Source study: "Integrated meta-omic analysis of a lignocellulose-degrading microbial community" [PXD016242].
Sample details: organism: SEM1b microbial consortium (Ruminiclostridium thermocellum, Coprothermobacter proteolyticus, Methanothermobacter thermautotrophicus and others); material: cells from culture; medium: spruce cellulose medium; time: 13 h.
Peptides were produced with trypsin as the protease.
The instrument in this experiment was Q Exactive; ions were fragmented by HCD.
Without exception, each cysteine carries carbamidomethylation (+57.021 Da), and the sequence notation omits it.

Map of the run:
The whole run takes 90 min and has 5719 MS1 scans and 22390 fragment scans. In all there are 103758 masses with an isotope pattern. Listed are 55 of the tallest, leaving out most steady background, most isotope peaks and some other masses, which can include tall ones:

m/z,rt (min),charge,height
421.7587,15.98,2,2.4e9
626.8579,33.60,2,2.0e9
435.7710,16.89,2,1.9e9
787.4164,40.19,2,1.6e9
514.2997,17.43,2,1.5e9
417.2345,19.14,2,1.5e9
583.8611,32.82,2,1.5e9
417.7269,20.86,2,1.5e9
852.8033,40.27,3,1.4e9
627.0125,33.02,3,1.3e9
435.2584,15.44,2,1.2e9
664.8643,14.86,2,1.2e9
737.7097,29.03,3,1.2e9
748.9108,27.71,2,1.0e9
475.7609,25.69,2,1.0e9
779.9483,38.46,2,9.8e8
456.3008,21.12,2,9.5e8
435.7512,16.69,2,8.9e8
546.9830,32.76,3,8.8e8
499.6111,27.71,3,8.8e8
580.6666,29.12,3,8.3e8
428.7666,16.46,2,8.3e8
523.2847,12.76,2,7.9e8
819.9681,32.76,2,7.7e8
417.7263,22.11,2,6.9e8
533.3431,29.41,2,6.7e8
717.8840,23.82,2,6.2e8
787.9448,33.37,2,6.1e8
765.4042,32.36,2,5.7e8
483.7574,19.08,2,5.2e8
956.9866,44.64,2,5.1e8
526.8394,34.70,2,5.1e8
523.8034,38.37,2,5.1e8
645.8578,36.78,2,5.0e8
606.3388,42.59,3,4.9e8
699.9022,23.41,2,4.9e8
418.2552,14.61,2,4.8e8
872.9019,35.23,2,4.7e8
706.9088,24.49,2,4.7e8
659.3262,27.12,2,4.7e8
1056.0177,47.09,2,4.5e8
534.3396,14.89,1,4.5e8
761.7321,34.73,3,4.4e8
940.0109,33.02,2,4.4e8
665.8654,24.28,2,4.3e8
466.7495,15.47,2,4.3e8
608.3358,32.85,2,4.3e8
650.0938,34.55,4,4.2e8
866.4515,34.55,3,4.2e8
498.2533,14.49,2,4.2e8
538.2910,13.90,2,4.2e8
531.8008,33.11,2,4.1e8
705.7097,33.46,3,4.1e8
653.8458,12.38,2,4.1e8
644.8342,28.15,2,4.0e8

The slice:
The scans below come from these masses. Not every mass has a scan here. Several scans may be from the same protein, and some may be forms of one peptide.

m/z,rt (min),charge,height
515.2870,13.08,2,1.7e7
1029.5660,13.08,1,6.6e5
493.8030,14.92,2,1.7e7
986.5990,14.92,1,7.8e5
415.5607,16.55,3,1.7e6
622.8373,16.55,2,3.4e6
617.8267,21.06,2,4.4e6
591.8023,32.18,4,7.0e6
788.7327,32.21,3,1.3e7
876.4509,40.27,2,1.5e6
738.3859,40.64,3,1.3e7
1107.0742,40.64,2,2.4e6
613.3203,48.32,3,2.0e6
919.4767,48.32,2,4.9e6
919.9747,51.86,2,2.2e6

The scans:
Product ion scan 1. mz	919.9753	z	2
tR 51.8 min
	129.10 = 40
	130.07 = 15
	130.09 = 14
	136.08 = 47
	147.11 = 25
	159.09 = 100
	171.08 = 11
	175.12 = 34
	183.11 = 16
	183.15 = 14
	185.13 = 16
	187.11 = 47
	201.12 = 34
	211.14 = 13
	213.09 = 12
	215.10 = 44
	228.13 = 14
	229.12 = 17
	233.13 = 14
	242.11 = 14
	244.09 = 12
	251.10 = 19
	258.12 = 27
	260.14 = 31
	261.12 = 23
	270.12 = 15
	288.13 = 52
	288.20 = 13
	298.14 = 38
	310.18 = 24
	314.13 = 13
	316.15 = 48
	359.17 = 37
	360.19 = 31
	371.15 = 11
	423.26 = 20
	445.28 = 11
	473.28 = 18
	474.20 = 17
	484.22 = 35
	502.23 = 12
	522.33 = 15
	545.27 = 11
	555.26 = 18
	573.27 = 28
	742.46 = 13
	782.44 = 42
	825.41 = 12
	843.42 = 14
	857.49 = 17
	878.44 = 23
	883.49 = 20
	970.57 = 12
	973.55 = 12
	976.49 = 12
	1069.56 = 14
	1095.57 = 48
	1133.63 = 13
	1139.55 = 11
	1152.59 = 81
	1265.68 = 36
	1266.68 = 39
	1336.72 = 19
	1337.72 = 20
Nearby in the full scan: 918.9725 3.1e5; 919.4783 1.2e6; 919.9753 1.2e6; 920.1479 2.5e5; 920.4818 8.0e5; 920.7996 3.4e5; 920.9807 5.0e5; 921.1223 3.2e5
Peak annotations: y1 at 175.12; y2 at 288.20; y6 at 742.46; y7 at 857.49; y8 at 970.57; y9 at 1133.63; b2 at 215.10; a2 at 187.11; Imm-Y at 136.08
What it could be:
1. DVQDTFYIN[Deamidated]NNILLR (confidence 0.75)
Protein: Phenylalanine--tRNA ligase alpha subunit (pheS, A3DBX6, Acetivibrio thermocellus), if the peptide is right

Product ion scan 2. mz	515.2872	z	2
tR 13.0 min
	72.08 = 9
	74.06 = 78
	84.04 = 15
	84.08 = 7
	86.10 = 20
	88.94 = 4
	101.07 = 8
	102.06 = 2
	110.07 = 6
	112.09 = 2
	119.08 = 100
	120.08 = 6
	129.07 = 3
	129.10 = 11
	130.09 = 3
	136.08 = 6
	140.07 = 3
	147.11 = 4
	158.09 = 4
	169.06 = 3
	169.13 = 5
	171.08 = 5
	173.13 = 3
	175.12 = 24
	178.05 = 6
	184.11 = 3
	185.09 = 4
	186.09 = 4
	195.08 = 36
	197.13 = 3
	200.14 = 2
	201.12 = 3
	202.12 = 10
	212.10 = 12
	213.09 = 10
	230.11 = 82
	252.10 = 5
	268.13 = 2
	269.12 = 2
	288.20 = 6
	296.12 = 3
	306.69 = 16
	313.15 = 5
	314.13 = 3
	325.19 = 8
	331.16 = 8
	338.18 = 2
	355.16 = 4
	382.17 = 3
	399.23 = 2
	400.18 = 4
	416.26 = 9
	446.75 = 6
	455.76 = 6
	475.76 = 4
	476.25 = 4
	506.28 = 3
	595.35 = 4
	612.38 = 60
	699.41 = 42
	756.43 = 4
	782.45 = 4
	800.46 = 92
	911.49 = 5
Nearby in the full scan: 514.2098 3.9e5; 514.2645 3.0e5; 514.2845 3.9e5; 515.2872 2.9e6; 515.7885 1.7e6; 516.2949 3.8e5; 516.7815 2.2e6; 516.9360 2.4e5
Peak annotations: y1 at 175.12; y2 at 288.20; y3 at 416.26; y5 at 612.38; y5(2+) at 306.69; y6 at 699.41; y7 at 800.46; b2 at 230.11; b3 at 331.16; y1-NH3 at 158.09; y3-NH3 at 399.23; y5-NH3 at 595.35; y7-H2O at 782.45; y8-NH3 at 911.49; y8-H2O(2+) at 455.76; b2-H2O at 212.10; b2-NH3 at 213.09; b3-H2O at 313.15; b3-NH3 at 314.13; b4-H2O at 400.18; a1 at 74.06; a2 at 202.12; prec-H2O(2+) at 506.28; int(PV-CO) at 169.13; int(SP) at 185.09; int(PV) at 197.13; int(PVQ) at 325.19; Imm-V at 72.08; Imm-Q-NH3 at 84.04; Imm-L/I at 86.10; Imm-Q at 101.07; Imm-R-NH3 at 112.09
What it could be:
1. TQTSPVQIR (confidence 0.99)
Protein: Phenylalanine--tRNA ligase alpha subunit (pheS, A3DBX6, Acetivibrio thermocellus)

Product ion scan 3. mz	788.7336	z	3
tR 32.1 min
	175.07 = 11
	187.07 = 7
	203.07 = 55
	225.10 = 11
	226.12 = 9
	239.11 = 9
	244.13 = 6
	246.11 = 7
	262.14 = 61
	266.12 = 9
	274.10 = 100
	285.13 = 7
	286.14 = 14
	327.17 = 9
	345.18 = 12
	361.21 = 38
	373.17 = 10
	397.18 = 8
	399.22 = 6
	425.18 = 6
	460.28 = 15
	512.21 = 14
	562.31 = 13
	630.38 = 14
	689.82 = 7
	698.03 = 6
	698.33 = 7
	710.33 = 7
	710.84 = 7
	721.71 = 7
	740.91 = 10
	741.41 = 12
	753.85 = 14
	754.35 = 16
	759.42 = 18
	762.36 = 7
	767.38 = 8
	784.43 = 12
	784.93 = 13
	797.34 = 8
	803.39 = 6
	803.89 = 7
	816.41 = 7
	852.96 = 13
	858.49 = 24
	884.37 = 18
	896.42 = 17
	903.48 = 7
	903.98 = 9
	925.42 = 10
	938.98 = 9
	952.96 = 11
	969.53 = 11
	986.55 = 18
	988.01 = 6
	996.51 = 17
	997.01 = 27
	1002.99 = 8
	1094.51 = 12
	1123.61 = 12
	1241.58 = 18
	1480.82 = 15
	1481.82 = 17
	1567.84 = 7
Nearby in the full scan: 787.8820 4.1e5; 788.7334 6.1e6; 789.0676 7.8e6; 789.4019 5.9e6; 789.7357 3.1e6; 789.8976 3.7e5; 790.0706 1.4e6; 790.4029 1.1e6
Peak annotations: y2 at 262.14; y3 at 361.21; y4 at 460.28; y6 at 630.38; y7 at 759.42; y8 at 858.49; y9 at 986.55; y10 at 1123.61; y10(2+) at 562.31; y13 at 1480.82; y13(2+) at 740.91; y14 at 1567.84; y14(2+) at 784.43; y15(2+) at 852.96; y16(2+) at 903.48; y18(2+) at 996.51; b2 at 203.07; b3 at 274.10; b4 at 373.17; b8 at 797.34; b9 at 884.37; b11 at 1094.51; b12 at 1241.58; b13(2+) at 689.82; b14(2+) at 753.85; b15(2+) at 803.39; b17(2+) at 896.42; b18(2+) at 952.96; y2-H2O at 244.13; y7-H2O at 741.41; y9-NH3 at 969.53; y18-NH3(2+) at 988.01; a2 at 175.07; a3 at 246.11; a4 at 345.18; int(DA) at 187.07; int(HS) at 225.10; int(TH) at 239.11; int(HQ) at 266.12; int(FH) at 285.13; int(DAV) at 286.14; int(ATHS) at 397.18; int(VEGL) at 399.22; int(DATH) at 425.18; b14(2+) isotope at 754.35; y14(2+) isotope at 784.93; b15(2+) isotope at 803.89; y16(2+) isotope at 903.98; y18(2+) isotope at 997.01; y13 isotope at 1481.82
What it could be:
1. SDAVDATHSPIFHQVEGLVVDK (confidence 0.99)
Protein: Phenylalanine--tRNA ligase alpha subunit (pheS, A3DBX6, Acetivibrio thermocellus)

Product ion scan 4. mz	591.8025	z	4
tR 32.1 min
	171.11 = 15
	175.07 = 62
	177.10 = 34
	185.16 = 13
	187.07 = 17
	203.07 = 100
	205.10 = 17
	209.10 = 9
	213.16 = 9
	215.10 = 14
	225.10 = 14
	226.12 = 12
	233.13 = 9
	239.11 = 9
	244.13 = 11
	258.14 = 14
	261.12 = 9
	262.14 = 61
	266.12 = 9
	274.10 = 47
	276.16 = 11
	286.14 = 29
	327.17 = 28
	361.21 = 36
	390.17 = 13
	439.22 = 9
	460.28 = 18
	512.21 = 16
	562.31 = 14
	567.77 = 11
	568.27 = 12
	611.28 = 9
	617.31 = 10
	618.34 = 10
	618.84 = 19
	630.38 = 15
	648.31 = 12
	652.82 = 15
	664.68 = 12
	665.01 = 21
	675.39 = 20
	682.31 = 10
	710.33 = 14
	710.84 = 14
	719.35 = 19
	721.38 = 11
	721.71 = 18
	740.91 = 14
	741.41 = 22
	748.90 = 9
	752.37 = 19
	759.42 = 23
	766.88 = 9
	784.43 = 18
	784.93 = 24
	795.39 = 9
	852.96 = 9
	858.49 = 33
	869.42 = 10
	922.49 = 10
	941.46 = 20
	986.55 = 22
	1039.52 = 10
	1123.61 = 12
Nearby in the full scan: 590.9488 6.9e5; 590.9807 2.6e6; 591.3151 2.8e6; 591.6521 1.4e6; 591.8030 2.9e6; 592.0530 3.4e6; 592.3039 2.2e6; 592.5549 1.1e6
The same neutral mass as scan 3, in a different charge state and at about the same time. Shared peaks include that scan's y7, y8, y9, y10, y10(2+), y13(2+), y14(2+) and y15(2+).
Peak annotations: y2 at 262.14; y3 at 361.21; y4 at 460.28; y6 at 630.38; y7 at 759.42; y8 at 858.49; y9 at 986.55; y10 at 1123.61; y10(2+) at 562.31; y13(2+) at 740.91; y14(2+) at 784.43; y15(2+) at 852.96; y18(3+) at 664.68; y20(3+) at 721.38; b2 at 203.07; b3 at 274.10; y2-H2O at 244.13; y7-H2O at 741.41; b8-H2O(2+) at 390.17; a2 at 175.07; int(AV) at 171.11; int(LV-CO) at 185.16; int(DA) at 187.07; int(LV) at 213.16; int(VD) at 215.10; int(HS) at 225.10; int(TH) at 239.11; int(HQ) at 266.12; int(DAV) at 286.14; y18(3+) isotope at 665.01; y20(3+) isotope at 721.71; y14(2+) isotope at 784.93
What it could be:
1. SDAVDATHSPIFHQVEGLVVDK (confidence 0.99)
Protein: Phenylalanine--tRNA ligase alpha subunit (pheS, A3DBX6, Acetivibrio thermocellus)
Probable co-eluting peptide: HAYIYALPYEIYEK [z=3] - b2 at 209.10; y2 at 276.16; y3 at 439.22; b5 at 648.31; b6 at 719.35; y7 at 941.46

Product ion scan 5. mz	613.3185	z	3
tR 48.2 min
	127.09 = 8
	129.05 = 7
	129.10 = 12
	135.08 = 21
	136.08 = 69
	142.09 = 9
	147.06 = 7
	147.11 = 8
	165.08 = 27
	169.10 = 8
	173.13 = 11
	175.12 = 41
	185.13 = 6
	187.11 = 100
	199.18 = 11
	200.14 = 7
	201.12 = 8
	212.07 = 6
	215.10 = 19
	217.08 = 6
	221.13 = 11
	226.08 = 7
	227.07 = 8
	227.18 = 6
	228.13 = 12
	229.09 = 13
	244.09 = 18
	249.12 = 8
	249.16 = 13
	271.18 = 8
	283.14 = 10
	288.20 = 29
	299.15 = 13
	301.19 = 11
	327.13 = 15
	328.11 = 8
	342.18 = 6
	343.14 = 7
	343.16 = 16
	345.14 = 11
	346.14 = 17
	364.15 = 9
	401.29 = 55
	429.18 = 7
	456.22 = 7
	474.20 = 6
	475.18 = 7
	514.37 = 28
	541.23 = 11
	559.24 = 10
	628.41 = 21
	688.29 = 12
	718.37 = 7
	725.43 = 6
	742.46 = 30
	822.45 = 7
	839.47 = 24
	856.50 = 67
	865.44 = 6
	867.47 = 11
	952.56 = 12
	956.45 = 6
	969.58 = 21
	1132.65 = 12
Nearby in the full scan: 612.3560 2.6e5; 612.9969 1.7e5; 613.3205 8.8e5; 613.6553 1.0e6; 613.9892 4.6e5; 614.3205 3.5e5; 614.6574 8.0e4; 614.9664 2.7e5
Peak annotations: y1 at 175.12; y2 at 288.20; y3 at 401.29; y4 at 514.37; y5 at 628.41; y6 at 742.46; y7 at 856.50; y8 at 969.58; y9 at 1132.65; b2 at 215.10; b3 at 343.16; b5 at 559.24; y2-NH3 at 271.18; y6-NH3 at 725.43; y7-NH3 at 839.47; y8-NH3 at 952.56; b5-H2O at 541.23; b6-H2O at 688.29; a2 at 187.11; int(IL-CO) at 199.18; int(VQ-CO) at 200.14; int(DT) at 217.08; int(TF-CO) at 221.13; int(IL) at 227.18; int(VQ) at 228.13; int(NN) at 229.09; int(QD) at 244.09; int(TF) at 249.12; int(QDT-H2O) at 327.13; int(INN) at 342.18; int(NNN) at 343.14; int(QDT) at 345.14; int(DTF-H2O) at 346.14; int(DTF) at 364.15; int(INNN) at 456.22; Imm-Y at 136.08
What it could be:
1. DVQDTFYINNNILLR (confidence 0.99)
Protein: Phenylalanine--tRNA ligase alpha subunit (pheS, A3DBX6, Acetivibrio thermocellus)

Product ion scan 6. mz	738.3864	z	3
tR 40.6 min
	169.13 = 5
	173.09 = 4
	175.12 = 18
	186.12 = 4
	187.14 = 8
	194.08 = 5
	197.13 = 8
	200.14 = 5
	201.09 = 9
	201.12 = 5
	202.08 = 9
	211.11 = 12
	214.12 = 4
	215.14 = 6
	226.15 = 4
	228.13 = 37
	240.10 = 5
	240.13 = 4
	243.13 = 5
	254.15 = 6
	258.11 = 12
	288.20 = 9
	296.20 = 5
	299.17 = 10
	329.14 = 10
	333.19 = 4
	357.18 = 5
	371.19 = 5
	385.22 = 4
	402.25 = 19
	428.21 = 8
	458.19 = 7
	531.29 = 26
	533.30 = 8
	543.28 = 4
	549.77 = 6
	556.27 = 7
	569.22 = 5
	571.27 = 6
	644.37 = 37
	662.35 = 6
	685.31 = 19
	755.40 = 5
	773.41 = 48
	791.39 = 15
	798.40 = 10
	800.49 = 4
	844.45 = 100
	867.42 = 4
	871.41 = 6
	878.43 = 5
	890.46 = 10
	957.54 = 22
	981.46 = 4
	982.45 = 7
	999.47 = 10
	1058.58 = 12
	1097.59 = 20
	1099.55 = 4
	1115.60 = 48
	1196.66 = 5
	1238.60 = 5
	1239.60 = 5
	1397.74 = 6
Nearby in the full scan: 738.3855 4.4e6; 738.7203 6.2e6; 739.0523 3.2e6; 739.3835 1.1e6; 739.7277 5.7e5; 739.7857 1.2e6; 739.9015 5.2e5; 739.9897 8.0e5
Peak annotations: y1 at 175.12; y2 at 288.20; y3 at 402.25; y4 at 531.29; y5 at 644.37; y6 at 773.41; y7 at 844.45; y8 at 957.54; y9 at 1058.58; y10 at 1115.60; b2 at 228.13; b3 at 299.17; b4 at 428.21; b5 at 556.27; b6 at 685.31; b7 at 798.40; b9 at 999.47; y3-NH3 at 385.22; y6-H2O at 755.40; y10-H2O at 1097.59; y11-H2O at 1196.66; y13-H2O at 1397.74; b2-NH3 at 211.11; b8-H2O at 867.42; b9-H2O at 981.46; b9-NH3 at 982.45; b12-H2O at 1238.60; a2 at 200.14; int(AE-CO) at 173.09; int(NV-CO) at 186.12; int(TI-CO) at 187.14; int(TI-H2O) at 197.13; int(AE) at 201.09; int(LS) at 201.12; int(SN) at 202.08; int(NV) at 214.12; int(TI) at 215.14; int(EQ-H2O) at 240.10; int(EL) at 243.13; int(EQ) at 258.11; int(QAE) at 329.14; int(LEN) at 357.18; int(QEL) at 371.19; int(AEQE) at 458.19; b12-H2O isotope at 1239.60
What it could be:
1. VQAEQELSNVGTIAELENIR (confidence 0.99)
Protein: Phenylalanine--tRNA ligase alpha subunit (pheS, A3DBX6, Acetivibrio thermocellus)

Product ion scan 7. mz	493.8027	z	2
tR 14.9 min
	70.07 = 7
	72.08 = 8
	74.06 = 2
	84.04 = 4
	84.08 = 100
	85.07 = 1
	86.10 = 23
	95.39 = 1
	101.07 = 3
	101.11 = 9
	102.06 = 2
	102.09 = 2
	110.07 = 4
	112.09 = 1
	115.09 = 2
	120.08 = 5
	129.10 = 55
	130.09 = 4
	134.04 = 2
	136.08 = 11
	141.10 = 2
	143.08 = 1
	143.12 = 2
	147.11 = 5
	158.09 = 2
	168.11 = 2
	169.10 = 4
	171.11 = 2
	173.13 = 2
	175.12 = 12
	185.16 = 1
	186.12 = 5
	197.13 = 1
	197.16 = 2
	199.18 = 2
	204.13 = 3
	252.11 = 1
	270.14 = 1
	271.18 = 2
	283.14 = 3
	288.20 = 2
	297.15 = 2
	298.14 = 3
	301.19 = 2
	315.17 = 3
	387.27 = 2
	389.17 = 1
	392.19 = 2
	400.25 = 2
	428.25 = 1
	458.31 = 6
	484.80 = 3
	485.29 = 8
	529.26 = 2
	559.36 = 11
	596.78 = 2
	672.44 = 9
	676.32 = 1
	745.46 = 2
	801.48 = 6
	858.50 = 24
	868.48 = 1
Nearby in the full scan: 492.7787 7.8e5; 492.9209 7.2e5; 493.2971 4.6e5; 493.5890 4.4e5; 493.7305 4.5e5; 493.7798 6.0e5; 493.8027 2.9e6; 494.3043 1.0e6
Peak annotations: y1 at 175.12; y2 at 288.20; y3 at 387.27; y4 at 458.31; y5 at 559.36; y6 at 672.44; y7 at 801.48; y8 at 858.50; b2 at 186.12; b3 at 315.17; b4 at 428.25; y1-NH3 at 158.09; y2-NH3 at 271.18; b2-H2O at 168.11; b2-NH3 at 169.10; b3-H2O at 297.15; b3-NH3 at 298.14; a1 at 101.11; a4 at 400.25; prec-H2O(2+) at 484.80; prec-NH3(2+) at 485.29; Imm-V at 72.08; Imm-T at 74.06; Imm-E-H2O at 84.04; Imm-K-NH3 at 84.08; Imm-L/I at 86.10; Imm-E at 102.06; Imm-R-NH3 at 112.09
What it could be:
1. KGELTAVLR (confidence 0.99)
Protein: Phenylalanine--tRNA ligase alpha subunit (pheS, A3DBX6, Acetivibrio thermocellus)

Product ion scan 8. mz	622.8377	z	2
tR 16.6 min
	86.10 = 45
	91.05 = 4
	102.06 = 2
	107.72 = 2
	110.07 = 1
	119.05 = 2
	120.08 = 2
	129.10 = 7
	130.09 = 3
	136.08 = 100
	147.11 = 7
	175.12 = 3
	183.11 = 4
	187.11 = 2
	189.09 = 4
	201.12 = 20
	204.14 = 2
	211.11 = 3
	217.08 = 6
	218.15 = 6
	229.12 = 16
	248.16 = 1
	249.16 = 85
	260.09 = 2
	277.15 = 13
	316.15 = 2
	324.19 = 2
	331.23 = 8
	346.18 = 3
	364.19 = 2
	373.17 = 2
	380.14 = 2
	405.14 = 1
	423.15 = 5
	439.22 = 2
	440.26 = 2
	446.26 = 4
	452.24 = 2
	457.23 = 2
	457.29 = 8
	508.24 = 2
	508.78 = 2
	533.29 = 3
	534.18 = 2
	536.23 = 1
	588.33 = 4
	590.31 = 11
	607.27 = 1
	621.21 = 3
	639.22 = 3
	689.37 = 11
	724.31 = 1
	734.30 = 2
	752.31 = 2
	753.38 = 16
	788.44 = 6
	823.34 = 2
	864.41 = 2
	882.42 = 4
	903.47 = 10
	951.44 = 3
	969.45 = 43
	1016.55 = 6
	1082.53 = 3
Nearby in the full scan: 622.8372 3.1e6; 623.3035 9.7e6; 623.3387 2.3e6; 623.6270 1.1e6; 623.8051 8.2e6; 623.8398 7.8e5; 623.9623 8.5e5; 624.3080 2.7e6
Peak annotations: y1 at 175.12; y4 at 457.29; y5 at 588.33; y6 at 689.37; y7 at 788.44; y8 at 903.47; y8(2+) at 452.24; y9 at 1016.55; y9(2+) at 508.78; b2 at 229.12; b4 at 457.23; y4-NH3 at 440.26; b2-H2O at 211.11; b3-H2O at 324.19; b4-H2O at 439.22; a1 at 102.06; a2 at 201.12; int(DVT) at 316.15; Imm-L/I at 86.10
What it could be:
1. EVIDVTMPGKR (confidence 0.99)
Protein: Phenylalanine--tRNA ligase alpha subunit (pheS, A3DBX6, Acetivibrio thermocellus)
Probable co-eluting peptide: YISEYGSDLAK [z=2] - y1 at 147.11; y2 at 218.15; b2 at 277.15; y3 at 331.23; b3 at 364.19; y4 at 446.26; y5 at 533.29; y6 at 590.31; y7 at 753.38; y8 at 882.42; y9 at 969.45; y10 at 1082.53

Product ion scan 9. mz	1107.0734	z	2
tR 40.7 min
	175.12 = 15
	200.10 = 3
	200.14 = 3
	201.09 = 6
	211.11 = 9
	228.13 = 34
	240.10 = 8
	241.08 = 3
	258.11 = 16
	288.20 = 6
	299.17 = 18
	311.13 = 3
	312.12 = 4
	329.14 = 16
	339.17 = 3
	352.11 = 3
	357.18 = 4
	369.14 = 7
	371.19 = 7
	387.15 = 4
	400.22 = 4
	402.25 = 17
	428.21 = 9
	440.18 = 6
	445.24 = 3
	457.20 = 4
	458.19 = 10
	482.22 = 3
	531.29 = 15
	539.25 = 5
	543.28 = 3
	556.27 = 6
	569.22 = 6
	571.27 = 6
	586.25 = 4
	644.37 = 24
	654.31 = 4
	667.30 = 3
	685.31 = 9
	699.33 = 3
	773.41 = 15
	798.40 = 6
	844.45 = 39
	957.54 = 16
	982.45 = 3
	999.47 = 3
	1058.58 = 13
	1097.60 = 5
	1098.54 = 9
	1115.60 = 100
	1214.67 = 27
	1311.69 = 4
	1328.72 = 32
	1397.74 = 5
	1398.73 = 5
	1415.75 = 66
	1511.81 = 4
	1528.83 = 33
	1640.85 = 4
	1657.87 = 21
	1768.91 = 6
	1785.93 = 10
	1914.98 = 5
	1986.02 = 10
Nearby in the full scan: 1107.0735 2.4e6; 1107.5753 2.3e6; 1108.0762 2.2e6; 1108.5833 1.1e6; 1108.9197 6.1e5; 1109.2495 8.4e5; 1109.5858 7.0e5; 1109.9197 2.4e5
The same neutral mass as scan 6, at another charge and at about the same time. Shared peaks include that scan's y3, y4, y5, y6, y7, y8, y9 and y10.
Peak annotations: y1 at 175.12; y2 at 288.20; y3 at 402.25; y4 at 531.29; y5 at 644.37; y6 at 773.41; y7 at 844.45; y8 at 957.54; y9 at 1058.58; y10 at 1115.60; y11 at 1214.67; y12 at 1328.72; y13 at 1415.75; y14 at 1528.83; y15 at 1657.87; y16 at 1785.93; y17 at 1914.98; y18 at 1986.02; b2 at 228.13; b3 at 299.17; b4 at 428.21; b5 at 556.27; b6 at 685.31; b7 at 798.40; b9 at 999.47; b10 at 1098.54; y10-H2O at 1097.60; y12-NH3 at 1311.69; y13-H2O at 1397.74; y13-NH3 at 1398.73; y14-NH3 at 1511.81; y15-NH3 at 1640.85; y16-NH3 at 1768.91; b2-NH3 at 211.11; b5-NH3 at 539.25; b6-H2O at 667.30; b9-NH3 at 982.45; a2 at 200.14; a4 at 400.22; int(QA) at 200.10; int(AE) at 201.09; int(EQ-H2O) at 240.10; int(EQ) at 258.11; int(QAE-H2O) at 311.13; int(QAE) at 329.14; int(LEN-H2O) at 339.17; int(LEN) at 357.18; int(EQE-H2O) at 369.14; int(QEL) at 371.19; int(EQE) at 387.15; int(QAEQ) at 457.20; int(AEQE) at 458.19
What it could be:
1. VQAEQELSNVGTIAELENIR (confidence 0.99)
Protein: Phenylalanine--tRNA ligase alpha subunit (pheS, A3DBX6, Acetivibrio thermocellus)

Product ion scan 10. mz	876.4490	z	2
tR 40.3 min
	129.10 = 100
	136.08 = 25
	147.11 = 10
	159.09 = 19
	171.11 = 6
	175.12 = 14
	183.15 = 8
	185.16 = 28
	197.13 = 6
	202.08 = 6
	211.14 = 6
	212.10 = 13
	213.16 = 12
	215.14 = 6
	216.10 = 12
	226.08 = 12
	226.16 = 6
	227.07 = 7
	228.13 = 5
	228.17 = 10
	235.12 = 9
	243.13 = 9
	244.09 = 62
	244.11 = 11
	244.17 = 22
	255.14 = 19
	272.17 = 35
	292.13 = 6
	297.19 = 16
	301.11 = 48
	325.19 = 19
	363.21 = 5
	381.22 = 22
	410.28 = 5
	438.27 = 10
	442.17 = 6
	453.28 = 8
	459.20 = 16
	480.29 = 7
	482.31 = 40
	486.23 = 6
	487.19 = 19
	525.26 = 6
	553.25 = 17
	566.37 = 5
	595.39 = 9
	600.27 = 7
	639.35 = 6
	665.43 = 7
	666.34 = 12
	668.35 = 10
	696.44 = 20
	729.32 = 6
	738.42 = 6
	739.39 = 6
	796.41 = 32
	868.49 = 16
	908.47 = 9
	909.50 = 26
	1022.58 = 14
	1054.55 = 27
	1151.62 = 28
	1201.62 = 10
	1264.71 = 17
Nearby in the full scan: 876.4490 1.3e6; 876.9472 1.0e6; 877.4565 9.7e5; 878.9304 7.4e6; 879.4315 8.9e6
Peak annotations: y1 at 147.11; y2 at 244.17; y3 at 381.22; y4 at 480.29; y6 at 668.35; y7 at 739.39; y8 at 796.41; y9 at 909.50; y10 at 1022.58; y11 at 1151.62; y12 at 1264.71; b2 at 244.09; b3 at 301.11; b4 at 487.19; b5 at 600.27; b6 at 729.32; y1-H2O at 129.10; y2-H2O at 226.16; y3-H2O at 363.21; b2-H2O at 226.08; b2-NH3 at 227.07; a2 at 216.10; a4 at 459.20; int(EGWI) at 486.23; Imm-W at 159.09
What it could be:
1. NEGWIEILGAGMVHPK with an M+1 precursor (confidence 0.99)
Protein: Phenylalanine--tRNA ligase alpha subunit (pheS, A3DBX6, Acetivibrio thermocellus)

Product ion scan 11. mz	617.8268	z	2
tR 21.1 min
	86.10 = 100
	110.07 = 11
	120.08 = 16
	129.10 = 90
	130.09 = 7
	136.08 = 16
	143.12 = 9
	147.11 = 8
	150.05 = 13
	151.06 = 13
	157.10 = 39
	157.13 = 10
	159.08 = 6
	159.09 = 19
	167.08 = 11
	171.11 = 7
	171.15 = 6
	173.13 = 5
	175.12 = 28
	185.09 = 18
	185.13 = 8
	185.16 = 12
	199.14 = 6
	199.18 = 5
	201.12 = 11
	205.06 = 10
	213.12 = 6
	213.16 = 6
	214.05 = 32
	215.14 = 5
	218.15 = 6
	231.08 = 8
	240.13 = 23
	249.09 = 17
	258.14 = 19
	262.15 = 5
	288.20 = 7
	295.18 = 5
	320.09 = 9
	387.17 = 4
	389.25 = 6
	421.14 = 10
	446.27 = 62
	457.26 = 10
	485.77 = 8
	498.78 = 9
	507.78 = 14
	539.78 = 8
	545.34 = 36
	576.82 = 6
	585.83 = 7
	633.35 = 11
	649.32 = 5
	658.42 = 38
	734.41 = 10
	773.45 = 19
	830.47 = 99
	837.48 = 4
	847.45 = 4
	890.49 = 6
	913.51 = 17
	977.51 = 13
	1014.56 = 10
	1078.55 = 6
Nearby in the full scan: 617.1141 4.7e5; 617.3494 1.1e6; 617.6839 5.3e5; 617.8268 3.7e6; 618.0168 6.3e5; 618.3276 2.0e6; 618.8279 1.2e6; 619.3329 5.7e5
Peak annotations: y1 at 175.12; y2 at 288.20; y3 at 389.25; y4 at 446.27; y5 at 545.34; y6 at 658.42; y7 at 773.45; y8 at 830.47; y9 at 977.51; y10 at 1078.55; y10(2+) at 539.78; b2 at 157.10; b3 at 258.14; y9-CH4SO at 913.51; y10-CH4SO at 1014.56; y10-CH4SO(2+) at 507.78; b3-H2O at 240.13; b4-H2O at 387.17; a2 at 129.10; prec-CH4SO(2+) at 585.83; int(GT) at 159.08; int(VT-CO) at 173.13; int(LV-CO) at 185.16; int(VT) at 201.12; int(M[Oxidation]G) at 205.06; int(LV) at 213.16; int(TL) at 215.14; int(TM[Oxidation]-H2O) at 231.08; int(TM[Oxidation]) at 249.09; int(M[Oxidation]GD) at 320.09; int(TM[Oxidation]GD) at 421.14; Imm-L/I at 86.10
What it could be:
1. GVTM[Oxidation]GDLVGTLR (confidence 0.99)
Protein: Phenylalanine--tRNA ligase alpha subunit (pheS, A3DBX6, Acetivibrio thermocellus)

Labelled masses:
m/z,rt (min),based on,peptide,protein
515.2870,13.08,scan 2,TQTSPVQIR,pheS
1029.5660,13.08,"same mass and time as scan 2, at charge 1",TQTSPVQIR,pheS
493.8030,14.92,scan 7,KGELTAVLR,pheS
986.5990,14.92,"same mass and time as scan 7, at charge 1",KGELTAVLR,pheS
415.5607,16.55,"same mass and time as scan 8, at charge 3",EVIDVTMPGKR,pheS
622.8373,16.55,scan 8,EVIDVTMPGKR,pheS
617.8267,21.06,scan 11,GVTM[Oxidation]GDLVGTLR,pheS
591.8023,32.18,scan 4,SDAVDATHSPIFHQVEGLVVDK,pheS
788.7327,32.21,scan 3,SDAVDATHSPIFHQVEGLVVDK,pheS
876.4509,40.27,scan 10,NEGWIEILGAGMVHPK with an M+1 precursor,pheS
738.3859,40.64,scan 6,VQAEQELSNVGTIAELENIR,pheS
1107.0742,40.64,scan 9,VQAEQELSNVGTIAELENIR,pheS
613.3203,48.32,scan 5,DVQDTFYINNNILLR,pheS
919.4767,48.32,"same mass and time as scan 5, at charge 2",DVQDTFYINNNILLR,pheS
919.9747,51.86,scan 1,DVQDTFYIN[Deamidated]NNILLR (uncertain),"pheS, if the peptide is right"

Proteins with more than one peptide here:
- Scans 2, 3, 4, 5, 6, 7, 8, 9, 10 and 11: 8 peptides of Phenylalanine--tRNA ligase alpha subunit (pheS, A3DBX6, Acetivibrio thermocellus). These scans cover residues 10-29, 36-44, 91-101, 154-177, 197-230 and 276-291 of its 339 residues. Scan 1 may belong here too.